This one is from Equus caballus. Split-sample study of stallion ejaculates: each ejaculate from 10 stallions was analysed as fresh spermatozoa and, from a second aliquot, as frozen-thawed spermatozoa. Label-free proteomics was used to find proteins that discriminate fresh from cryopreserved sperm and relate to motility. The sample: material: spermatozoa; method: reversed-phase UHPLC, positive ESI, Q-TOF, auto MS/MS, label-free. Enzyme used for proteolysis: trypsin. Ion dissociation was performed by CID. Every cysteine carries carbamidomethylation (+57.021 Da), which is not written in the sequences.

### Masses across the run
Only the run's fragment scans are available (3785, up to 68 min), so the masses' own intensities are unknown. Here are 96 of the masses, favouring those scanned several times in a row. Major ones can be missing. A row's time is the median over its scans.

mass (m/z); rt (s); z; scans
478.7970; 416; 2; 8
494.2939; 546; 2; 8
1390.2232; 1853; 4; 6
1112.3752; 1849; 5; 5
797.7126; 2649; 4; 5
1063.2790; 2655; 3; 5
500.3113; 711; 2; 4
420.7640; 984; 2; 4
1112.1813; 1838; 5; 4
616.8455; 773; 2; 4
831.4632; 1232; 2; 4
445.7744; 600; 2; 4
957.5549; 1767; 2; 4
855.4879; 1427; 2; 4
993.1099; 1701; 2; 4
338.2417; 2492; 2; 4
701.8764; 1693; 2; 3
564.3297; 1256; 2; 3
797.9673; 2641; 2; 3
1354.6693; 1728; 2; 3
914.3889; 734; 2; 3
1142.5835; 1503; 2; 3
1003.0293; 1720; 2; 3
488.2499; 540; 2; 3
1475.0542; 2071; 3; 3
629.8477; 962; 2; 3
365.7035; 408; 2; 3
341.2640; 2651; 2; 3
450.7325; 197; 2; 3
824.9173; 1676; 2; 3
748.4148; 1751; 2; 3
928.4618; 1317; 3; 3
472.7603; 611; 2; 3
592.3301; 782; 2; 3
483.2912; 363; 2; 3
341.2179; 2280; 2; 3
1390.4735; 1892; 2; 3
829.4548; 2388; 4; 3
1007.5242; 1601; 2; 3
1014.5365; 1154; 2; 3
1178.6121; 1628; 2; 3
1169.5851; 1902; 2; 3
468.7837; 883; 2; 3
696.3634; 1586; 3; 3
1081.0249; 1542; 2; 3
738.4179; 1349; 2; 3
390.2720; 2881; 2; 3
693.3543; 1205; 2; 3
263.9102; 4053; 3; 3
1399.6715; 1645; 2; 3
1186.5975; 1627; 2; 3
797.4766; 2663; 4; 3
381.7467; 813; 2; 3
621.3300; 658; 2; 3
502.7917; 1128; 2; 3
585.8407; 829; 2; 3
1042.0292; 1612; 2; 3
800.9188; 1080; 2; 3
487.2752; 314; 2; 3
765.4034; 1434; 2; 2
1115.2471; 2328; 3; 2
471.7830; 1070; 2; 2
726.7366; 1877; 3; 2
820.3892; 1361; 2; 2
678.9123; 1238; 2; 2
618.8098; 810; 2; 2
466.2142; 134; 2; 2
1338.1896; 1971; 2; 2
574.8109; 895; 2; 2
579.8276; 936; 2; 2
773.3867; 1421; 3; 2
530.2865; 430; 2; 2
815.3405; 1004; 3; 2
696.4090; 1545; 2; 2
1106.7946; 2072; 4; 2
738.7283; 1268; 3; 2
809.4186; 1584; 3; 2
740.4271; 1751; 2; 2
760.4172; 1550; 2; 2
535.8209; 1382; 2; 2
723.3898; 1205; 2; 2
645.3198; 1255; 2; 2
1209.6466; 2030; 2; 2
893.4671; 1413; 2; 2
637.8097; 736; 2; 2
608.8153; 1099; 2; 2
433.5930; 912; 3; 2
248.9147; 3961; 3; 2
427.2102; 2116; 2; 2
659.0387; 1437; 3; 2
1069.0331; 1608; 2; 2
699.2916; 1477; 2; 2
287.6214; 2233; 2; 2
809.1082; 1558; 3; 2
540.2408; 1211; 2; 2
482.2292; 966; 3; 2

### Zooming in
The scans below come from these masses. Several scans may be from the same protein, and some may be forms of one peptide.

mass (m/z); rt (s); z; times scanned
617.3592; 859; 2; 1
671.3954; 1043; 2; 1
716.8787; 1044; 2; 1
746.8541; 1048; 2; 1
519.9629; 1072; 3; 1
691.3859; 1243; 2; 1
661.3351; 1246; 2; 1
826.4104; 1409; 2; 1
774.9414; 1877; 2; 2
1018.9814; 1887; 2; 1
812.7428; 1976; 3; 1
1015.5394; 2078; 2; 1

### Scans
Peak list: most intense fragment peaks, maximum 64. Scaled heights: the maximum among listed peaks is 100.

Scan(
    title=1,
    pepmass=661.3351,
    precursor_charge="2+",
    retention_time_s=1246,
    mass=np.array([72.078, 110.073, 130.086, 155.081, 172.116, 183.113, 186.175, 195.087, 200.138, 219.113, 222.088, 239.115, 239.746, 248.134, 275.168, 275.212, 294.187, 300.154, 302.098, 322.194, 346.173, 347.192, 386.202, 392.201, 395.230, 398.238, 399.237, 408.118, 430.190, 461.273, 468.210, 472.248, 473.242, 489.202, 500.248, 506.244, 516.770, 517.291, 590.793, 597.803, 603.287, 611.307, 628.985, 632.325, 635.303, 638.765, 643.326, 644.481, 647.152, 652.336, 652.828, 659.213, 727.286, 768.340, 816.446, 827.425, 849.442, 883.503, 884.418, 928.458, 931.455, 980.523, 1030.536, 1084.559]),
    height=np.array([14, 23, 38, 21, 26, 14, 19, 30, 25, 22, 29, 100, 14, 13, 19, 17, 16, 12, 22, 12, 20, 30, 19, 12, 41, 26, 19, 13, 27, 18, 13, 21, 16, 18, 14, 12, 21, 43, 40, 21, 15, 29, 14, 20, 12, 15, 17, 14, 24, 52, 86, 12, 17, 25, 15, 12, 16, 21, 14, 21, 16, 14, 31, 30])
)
Hits:
1) QYVDLADLEQK 99%
From: Ropporin-1-like protein (ROPN1L, F6ZXW0)
Peak annotations:
72.078 → immonium V
130.086 → y1-NH3
275.168 → y2
300.154 → internal DLA
386.202 → y3-H2O
489.202 → b4-NH3
517.291 → y4
632.325 → y5
652.336 → parent-H2O++
652.828 → parent-NH3++
816.446 → y7
931.455 → y8
1030.536 → y9

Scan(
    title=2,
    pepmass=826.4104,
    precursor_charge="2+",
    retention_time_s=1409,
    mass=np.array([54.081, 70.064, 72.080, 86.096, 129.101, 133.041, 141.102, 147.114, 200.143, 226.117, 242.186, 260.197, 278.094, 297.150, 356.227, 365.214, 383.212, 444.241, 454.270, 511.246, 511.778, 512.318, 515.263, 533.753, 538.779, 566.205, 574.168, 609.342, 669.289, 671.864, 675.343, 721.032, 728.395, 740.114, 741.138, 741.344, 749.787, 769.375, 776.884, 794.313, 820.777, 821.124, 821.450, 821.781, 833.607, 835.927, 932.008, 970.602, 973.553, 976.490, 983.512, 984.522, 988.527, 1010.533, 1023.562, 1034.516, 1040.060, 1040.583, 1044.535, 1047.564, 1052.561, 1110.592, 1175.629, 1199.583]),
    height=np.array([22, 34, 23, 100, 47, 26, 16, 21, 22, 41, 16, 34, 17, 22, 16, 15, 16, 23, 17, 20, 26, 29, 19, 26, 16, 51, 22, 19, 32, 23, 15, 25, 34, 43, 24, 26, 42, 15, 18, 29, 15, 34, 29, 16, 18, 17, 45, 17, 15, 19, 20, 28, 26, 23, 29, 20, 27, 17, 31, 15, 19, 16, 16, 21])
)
Hits:
1) IKEFLNIDIGGSSSGD 90%
From: ADP/ATP translocase (SLC25A31, F7DPW3)
Peak annotations:
86.096 → immonium L/I
242.186 → b2
278.094 → y3
566.205 → y7
728.395 → b6-NH3
794.313 → y9
973.553 → b8

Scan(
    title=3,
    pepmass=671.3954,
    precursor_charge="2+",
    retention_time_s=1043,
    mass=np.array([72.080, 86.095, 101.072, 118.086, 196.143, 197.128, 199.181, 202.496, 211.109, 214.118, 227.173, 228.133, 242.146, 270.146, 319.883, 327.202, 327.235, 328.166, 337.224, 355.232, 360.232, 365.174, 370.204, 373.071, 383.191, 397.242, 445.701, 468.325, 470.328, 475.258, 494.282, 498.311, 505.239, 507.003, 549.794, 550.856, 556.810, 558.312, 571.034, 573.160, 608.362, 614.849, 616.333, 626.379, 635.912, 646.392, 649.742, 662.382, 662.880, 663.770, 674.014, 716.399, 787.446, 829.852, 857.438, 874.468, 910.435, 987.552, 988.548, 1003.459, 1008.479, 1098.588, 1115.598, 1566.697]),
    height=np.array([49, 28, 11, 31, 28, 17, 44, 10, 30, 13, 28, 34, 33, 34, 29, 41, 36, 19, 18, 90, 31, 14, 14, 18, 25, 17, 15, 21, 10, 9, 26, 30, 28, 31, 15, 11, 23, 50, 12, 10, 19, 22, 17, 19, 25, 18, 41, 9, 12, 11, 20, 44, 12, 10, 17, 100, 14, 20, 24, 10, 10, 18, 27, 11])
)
Hits:
1) LLQLSAAAVDKGR 99%
From: A-kinase anchoring protein 3 (AKAP3, A0A3Q2HIA1)
Peak annotations:
72.080 → immonium V
86.095 → immonium L/I
101.072 → immonium Q
199.181 → a2
214.118 → internal AAA
227.173 → b2
242.146 → internal LQ
327.235 → a3
337.224 → b3-H2O
355.232 → b3
360.232 → y3
475.258 → y4
494.282 → y10++
549.794 → y11-NH3++
558.312 → y11++
614.849 → y12++
626.379 → b6
662.382 → parent-H2O++
662.880 → parent-NH3++
716.399 → y7
787.446 → y8
857.438 → y9-NH3
874.468 → y9
987.552 → y10
988.548 → y10 iso1
1098.588 → y11-NH3
1115.598 → y11

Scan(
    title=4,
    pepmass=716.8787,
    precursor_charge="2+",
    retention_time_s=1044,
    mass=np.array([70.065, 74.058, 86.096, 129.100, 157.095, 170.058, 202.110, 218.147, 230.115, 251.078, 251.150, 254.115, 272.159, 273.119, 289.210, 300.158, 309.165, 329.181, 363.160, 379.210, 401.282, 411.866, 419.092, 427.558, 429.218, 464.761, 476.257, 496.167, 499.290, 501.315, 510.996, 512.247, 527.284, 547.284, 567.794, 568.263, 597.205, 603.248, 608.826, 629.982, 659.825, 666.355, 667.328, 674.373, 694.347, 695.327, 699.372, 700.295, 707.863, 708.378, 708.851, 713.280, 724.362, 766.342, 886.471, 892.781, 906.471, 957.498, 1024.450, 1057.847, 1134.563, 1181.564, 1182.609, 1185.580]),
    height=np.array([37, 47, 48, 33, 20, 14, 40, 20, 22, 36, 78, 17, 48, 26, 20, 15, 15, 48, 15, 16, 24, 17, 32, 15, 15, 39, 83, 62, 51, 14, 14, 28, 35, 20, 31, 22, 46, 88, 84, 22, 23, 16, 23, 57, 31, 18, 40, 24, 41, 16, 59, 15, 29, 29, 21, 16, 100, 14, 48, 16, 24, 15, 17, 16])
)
Hits:
1) TPTQVYPVAPMTK 98%
From: IQ domain-containing protein N (A0A9L0S995)
Peak annotations:
70.065 → immonium P
129.100 → y1-H2O
272.159 → a3
300.158 → b3
329.181 → internal TQV
476.257 → y4
499.290 → a5
527.284 → b5
547.284 → y5
608.826 → y11-H2O++
666.355 → y12++
707.863 → parent-H2O++
708.378 → parent-NH3++
886.471 → b8
906.471 → y8
957.498 → b9
1185.580 → b11

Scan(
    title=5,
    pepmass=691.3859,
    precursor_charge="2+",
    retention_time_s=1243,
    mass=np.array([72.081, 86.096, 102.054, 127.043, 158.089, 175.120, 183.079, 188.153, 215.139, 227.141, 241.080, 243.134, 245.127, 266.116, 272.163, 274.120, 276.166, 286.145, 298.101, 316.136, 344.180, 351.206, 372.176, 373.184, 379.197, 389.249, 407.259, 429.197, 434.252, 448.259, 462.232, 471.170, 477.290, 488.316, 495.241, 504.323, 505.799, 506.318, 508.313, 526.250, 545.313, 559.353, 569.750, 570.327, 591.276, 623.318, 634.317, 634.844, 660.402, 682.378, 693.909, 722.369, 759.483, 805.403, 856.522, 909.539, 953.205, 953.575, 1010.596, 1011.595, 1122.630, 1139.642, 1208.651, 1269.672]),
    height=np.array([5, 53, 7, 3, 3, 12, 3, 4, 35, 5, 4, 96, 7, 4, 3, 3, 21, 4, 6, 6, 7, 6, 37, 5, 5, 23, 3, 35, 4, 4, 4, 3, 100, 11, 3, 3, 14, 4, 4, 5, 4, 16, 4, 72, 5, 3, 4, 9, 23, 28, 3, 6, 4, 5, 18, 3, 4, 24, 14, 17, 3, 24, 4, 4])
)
Hits:
1) LEEGPPVTAVLTR 99%
From: Pyruvate dehydrogenase E1 component subunit alpha (PDHA2, A0A5F5PZG6)
Peak annotations:
72.081 → immonium V
86.096 → immonium L/I
102.054 → immonium E
158.089 → y1-NH3
175.120 → y1
215.139 → a2
243.134 → b2
276.166 → y2
344.180 → a3
372.176 → b3
389.249 → y3
429.197 → b4
477.290 → y9++
488.316 → y4
505.799 → y10++
526.250 → b5
559.353 → y5
570.327 → y11++
634.844 → y12++
660.402 → y6
682.378 → parent-H2O++
722.369 → b7
805.403 → b8-H2O
856.522 → y8
953.575 → y9
1010.596 → y10
1011.595 → y10 iso1
1139.642 → y11

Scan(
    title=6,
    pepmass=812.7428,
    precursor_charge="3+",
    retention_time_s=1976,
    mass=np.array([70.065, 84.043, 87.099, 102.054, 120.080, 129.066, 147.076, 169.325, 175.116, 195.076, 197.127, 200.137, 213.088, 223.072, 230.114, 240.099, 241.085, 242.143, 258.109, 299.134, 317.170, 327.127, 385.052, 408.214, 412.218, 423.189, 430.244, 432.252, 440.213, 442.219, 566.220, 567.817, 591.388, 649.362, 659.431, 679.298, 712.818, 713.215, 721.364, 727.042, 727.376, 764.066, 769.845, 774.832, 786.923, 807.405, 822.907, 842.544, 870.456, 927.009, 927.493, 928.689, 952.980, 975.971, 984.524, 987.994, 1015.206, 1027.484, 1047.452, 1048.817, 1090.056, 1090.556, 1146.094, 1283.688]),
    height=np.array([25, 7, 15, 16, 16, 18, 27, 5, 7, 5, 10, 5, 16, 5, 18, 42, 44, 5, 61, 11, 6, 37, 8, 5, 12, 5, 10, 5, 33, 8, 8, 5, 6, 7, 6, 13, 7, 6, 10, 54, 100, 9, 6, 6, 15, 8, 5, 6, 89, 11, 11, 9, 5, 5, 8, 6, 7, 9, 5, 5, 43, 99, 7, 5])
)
Hits:
1) EQPDNIPAFAAAYFENLLEKR 90%
From: Sperm surface protein Sp17 (SPA17, F6U860)
Peak annotations:
70.065 → immonium P
84.043 → immonium E-H2O
102.054 → a1
120.080 → immonium F
175.116 → y1
230.114 → a2
240.099 → b2-H2O
241.085 → b2-NH3
258.109 → b2
327.127 → internal PDN
432.252 → y3
440.213 → internal PDNI
566.220 → b5-H2O
679.298 → b6-H2O
727.042 → y19+++
727.376 → y19+++ iso1
870.456 → y15++
927.009 → y16++
1090.056 → y19++
1090.556 → y19++ iso1

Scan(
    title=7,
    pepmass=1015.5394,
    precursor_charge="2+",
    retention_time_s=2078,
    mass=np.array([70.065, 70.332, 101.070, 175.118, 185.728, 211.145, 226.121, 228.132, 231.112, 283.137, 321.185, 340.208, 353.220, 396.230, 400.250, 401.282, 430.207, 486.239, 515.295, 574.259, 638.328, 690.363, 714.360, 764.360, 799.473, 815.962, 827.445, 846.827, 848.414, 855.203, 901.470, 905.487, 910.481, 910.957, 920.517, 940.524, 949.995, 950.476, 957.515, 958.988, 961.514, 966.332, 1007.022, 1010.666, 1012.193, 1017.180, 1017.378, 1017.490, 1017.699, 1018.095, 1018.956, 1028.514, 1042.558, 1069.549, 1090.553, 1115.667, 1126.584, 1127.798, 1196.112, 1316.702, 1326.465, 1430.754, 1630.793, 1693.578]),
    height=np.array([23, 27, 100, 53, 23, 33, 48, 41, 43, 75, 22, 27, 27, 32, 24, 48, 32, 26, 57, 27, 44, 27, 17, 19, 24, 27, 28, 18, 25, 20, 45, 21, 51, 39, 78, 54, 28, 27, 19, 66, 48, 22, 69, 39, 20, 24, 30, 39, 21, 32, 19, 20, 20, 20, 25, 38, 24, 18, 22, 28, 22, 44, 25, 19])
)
Hits:
1) IPQGFGNLLEGLTCEILR 99%
From: Sperm surface protein Sp17 (SPA17, F6U860)
Peak annotations:
70.065 → immonium P
101.070 → immonium Q
175.118 → y1
211.145 → b2
283.137 → internal PQG
396.230 → b4
401.282 → y3
430.207 → internal PQGF
690.363 → y5
714.360 → b7
827.445 → b8
901.470 → y16-H2O++
910.481 → y16++
940.524 → b9
949.995 → y17-H2O++
950.476 → y17-NH3++
958.988 → y17++
961.514 → y8
1007.022 → parent-NH3++
1069.549 → b10
1090.553 → y9
1126.584 → b11
1316.702 → y11
1430.754 → y12

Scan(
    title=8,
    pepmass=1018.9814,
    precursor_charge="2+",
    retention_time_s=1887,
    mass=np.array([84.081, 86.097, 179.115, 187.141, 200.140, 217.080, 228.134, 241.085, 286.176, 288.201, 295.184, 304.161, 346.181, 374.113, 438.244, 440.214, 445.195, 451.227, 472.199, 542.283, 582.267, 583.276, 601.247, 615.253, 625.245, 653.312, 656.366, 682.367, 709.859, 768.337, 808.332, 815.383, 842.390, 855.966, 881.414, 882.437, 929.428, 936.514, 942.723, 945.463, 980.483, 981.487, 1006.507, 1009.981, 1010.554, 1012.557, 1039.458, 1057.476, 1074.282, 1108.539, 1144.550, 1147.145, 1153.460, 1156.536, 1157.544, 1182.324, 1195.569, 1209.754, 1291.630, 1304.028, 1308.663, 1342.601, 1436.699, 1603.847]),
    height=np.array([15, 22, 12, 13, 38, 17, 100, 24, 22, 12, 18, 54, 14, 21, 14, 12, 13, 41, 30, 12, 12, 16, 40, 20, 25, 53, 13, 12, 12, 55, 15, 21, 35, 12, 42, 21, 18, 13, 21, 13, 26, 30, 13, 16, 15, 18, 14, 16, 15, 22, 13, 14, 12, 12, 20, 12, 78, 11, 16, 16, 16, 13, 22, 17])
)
Hits:
1) NLDEEQLSQVLDAMFER 99%
From: cAMP-dependent protein kinase type II-alpha regulatory subunit (PRKAR2A, A0A3Q2GUY5)
Peak annotations:
86.097 → immonium L/I
200.140 → a2
228.134 → b2
304.161 → y2
451.227 → y3
472.199 → b4
582.267 → y4
601.247 → b5
653.312 → y5
709.859 → y12-H2O++
768.337 → y6
842.390 → b7
881.414 → y7
929.428 → b8
980.483 → y8
981.487 → y8 iso1
1009.981 → parent-H2O++
1039.458 → b9-H2O
1057.476 → b9
1108.539 → y9
1156.536 → b10
1195.569 → y10
1291.630 → y11-NH3
1308.663 → y11
1436.699 → y12

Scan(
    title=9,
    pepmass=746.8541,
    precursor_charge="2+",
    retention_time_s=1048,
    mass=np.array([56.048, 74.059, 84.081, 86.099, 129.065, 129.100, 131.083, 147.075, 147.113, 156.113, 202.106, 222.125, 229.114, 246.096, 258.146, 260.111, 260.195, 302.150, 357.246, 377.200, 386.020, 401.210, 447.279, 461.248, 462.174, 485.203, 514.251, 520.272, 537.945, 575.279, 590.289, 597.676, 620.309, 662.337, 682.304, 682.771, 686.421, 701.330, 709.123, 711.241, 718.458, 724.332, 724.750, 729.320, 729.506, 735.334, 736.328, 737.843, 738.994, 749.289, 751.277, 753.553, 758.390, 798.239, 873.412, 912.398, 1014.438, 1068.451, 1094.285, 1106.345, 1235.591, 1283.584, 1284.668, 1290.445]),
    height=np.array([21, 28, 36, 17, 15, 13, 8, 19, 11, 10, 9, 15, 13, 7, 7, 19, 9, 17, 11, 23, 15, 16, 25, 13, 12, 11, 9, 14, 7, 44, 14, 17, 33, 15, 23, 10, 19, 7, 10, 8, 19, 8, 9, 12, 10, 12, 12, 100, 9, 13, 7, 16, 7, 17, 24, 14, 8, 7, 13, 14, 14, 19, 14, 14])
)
Hits:
1) EKTNFDPAEWGAK 99%
From: Sperm surface protein Sp17 (SPA17, F6U860)
Peak annotations:
74.059 → immonium T
84.081 → immonium K-NH3
147.113 → y1
258.146 → b2
461.248 → y4
590.289 → y5
620.309 → b5
735.334 → b6
737.843 → parent-H2O++
758.390 → y7
873.412 → y8
1014.438 → b9-H2O
1235.591 → y11

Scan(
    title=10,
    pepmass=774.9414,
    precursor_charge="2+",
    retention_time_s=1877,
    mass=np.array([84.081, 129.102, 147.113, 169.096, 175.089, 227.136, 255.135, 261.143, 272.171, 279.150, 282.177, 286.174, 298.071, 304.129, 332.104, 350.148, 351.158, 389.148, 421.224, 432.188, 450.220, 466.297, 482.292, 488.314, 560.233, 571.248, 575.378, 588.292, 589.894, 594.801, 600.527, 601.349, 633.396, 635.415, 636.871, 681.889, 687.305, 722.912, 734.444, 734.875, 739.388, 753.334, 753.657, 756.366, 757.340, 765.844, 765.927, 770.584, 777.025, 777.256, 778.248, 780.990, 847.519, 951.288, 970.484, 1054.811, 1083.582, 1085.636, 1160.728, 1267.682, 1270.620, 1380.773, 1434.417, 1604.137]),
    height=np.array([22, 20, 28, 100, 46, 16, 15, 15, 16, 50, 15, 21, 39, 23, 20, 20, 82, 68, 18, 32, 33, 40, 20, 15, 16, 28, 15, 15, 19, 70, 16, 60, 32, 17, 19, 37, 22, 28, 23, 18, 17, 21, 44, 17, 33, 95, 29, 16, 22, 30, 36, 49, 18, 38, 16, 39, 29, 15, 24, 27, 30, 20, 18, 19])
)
Hits:
1) DICISLLTLPYLK 90%
From: Coiled-coil domain-containing protein (A0A3Q2I359)
Peak annotations:
84.081 → immonium K-NH3
129.102 → y1-H2O
147.113 → y1
389.148 → b3
571.248 → b5-H2O
633.396 → y5
734.444 → y6
765.927 → parent-H2O++
1160.728 → y10

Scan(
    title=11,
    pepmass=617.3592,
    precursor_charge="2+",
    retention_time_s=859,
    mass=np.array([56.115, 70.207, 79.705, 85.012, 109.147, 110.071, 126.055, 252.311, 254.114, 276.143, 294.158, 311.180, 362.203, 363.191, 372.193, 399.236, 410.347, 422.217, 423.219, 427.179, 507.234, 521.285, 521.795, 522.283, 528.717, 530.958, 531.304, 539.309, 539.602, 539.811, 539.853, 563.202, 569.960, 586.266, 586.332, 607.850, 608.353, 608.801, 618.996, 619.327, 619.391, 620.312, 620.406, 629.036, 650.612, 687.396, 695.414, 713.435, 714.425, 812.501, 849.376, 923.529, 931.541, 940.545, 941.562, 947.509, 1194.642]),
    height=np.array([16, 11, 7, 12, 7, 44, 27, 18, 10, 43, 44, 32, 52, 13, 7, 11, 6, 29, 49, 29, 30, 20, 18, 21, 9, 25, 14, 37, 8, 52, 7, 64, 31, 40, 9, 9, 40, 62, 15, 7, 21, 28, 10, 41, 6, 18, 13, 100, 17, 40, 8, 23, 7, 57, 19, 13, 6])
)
Hits:
1) GVHQVPTVLQR 90%
From: IQ domain-containing protein N (A0A9L0S995)
Peak annotations:
110.071 → immonium H
276.143 → b3-H2O
294.158 → b3
399.236 → y3-NH3
422.217 → b4
521.285 → b5
521.795 → b10-NH3++
539.309 → y9++
608.353 → parent-H2O++
713.435 → y6
812.501 → y7
923.529 → y8-NH3
931.541 → b9

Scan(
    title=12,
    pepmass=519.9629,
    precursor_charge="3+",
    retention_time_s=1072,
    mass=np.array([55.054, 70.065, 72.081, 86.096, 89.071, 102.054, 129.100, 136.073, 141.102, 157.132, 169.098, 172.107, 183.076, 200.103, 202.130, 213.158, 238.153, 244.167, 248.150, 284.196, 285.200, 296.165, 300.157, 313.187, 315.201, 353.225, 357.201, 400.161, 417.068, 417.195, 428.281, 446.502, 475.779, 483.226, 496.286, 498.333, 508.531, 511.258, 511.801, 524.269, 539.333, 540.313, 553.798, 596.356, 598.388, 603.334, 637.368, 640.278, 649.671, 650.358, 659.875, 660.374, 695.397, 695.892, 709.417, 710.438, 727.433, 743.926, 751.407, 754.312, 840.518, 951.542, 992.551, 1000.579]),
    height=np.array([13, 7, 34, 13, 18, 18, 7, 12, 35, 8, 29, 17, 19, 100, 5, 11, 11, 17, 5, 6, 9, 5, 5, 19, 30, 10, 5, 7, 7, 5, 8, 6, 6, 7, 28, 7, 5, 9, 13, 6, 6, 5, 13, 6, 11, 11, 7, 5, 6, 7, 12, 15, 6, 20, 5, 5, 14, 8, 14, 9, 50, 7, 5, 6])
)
Hits:
1) APLGRAVPGLPGAEPR 45%
From: TATA box-binding protein-like 1 (TBPL1, A0A9L0S022), if the peptide is right
Peak annotations:
70.065 → immonium P
72.081 → immonium V
86.096 → immonium L/I
102.054 → immonium E
141.102 → a2
169.098 → b2
496.286 → y15+++
511.258 → y5-H2O
695.397 → y14++
743.926 → y15++
992.551 → y10
Probable co-eluting peptide: AQLEGIIAPK (2+, m/z 520.31): b2 200.103, y2 244.167, b3 313.187, y3 315.201, y6 598.388, y7 727.433, y8 840.518

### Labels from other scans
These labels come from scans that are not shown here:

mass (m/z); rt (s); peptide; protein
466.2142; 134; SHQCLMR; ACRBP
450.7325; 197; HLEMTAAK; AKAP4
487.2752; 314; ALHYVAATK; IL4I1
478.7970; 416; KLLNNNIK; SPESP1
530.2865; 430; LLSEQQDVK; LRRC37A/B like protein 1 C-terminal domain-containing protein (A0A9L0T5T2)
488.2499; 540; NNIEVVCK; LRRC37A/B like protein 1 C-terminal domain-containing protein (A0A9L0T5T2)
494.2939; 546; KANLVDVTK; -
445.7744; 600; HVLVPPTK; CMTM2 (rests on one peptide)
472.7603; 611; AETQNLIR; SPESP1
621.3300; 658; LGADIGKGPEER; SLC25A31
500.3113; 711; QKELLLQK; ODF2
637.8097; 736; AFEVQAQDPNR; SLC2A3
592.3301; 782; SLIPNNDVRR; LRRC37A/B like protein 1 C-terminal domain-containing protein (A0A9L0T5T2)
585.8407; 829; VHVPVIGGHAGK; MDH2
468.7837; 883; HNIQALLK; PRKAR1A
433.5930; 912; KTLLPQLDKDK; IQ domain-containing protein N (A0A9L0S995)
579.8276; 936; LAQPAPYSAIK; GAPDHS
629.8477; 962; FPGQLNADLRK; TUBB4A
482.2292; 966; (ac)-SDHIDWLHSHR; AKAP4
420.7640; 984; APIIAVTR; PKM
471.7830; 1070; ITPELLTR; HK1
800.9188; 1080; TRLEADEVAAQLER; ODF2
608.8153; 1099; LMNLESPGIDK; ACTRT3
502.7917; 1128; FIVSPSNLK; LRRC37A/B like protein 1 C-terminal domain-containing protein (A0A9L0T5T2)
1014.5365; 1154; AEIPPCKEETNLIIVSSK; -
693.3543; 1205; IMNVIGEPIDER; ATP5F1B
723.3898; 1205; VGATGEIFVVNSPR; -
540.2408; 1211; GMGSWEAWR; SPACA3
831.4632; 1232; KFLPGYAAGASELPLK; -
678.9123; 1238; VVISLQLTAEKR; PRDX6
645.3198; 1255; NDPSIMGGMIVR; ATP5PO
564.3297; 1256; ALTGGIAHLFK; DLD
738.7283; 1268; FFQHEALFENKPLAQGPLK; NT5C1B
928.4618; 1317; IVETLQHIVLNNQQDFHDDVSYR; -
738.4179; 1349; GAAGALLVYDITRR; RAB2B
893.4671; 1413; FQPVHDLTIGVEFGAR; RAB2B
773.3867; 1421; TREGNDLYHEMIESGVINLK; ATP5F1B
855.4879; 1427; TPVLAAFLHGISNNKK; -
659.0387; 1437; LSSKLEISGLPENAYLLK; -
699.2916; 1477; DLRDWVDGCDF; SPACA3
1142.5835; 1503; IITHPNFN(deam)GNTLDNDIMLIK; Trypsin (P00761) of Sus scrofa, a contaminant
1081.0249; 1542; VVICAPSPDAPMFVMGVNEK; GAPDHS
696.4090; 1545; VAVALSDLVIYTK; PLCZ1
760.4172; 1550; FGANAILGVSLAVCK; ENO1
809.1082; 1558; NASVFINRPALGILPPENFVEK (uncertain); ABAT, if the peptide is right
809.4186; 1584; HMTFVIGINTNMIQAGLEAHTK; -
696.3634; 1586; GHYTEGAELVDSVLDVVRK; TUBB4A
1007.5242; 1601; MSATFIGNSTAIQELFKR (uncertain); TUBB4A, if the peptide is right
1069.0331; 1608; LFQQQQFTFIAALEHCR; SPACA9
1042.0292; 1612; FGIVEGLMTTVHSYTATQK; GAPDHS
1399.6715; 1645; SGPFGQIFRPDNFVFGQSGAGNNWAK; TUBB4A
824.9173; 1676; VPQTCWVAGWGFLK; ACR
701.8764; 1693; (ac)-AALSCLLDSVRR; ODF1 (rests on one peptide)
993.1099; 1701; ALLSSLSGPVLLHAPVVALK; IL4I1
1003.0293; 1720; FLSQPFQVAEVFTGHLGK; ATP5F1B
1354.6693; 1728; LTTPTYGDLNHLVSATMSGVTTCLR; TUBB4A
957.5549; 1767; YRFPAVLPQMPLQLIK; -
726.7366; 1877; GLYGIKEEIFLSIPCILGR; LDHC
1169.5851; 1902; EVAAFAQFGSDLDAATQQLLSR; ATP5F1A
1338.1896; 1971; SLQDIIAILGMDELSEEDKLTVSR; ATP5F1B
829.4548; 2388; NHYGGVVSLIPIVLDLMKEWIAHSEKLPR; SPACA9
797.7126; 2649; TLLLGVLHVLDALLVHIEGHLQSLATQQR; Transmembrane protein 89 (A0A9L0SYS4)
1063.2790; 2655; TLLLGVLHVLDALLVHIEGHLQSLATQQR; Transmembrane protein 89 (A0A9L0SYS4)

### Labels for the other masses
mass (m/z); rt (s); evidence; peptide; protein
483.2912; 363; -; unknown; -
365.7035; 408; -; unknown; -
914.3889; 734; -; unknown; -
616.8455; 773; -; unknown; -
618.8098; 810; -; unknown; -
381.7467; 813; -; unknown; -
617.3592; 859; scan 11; GVHQVPTVLQR; IQ domain-containing protein N (A0A9L0S995)
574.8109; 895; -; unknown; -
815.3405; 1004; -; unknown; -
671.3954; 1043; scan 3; LLQLSAAAVDKGR; AKAP3
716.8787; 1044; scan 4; TPTQVYPVAPMTK; IQ domain-containing protein N (A0A9L0S995)
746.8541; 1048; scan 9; EKTNFDPAEWGAK; SPA17
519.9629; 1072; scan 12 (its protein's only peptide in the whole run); APLGRAVPGLPGAEPR (only a guess); TBPL1, if the peptide is right (rests on one peptide)
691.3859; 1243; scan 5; LEEGPPVTAVLTR; PDHA2
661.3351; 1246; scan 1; QYVDLADLEQK; ROPN1L
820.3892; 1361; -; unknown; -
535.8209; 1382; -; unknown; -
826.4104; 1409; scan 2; IKEFLNIDIGGSSSGD; SLC25A31
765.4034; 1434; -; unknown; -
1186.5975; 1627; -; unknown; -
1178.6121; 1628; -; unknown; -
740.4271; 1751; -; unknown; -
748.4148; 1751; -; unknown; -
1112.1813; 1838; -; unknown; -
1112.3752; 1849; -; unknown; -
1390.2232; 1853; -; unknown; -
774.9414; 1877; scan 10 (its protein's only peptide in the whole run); DICISLLTLPYLK; Coiled-coil domain-containing protein (A0A3Q2I359) (rests on one peptide)
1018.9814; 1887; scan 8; NLDEEQLSQVLDAMFER; PRKAR2A
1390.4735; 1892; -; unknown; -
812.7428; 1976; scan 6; EQPDNIPAFAAAYFENLLEKR; SPA17
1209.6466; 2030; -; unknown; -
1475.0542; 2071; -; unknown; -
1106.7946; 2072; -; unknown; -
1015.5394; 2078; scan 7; IPQGFGNLLEGLTCEILR; SPA17
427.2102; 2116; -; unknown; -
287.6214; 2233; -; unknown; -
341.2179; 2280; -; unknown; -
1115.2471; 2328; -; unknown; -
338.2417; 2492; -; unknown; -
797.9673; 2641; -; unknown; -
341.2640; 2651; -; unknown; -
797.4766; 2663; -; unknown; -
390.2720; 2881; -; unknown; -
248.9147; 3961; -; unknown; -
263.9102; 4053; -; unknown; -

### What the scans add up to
- Scans 4 and 11: 2 peptides of IQ domain-containing protein N (A0A9L0S995). These scans cover residues 503-515 and 2772-2782 of its 3469 residues.
- Scans 6, 7 and 9: 3 peptides of Sperm surface protein Sp17 (SPA17, F6U860). These scans cover residues 12-63 of its 149 residues.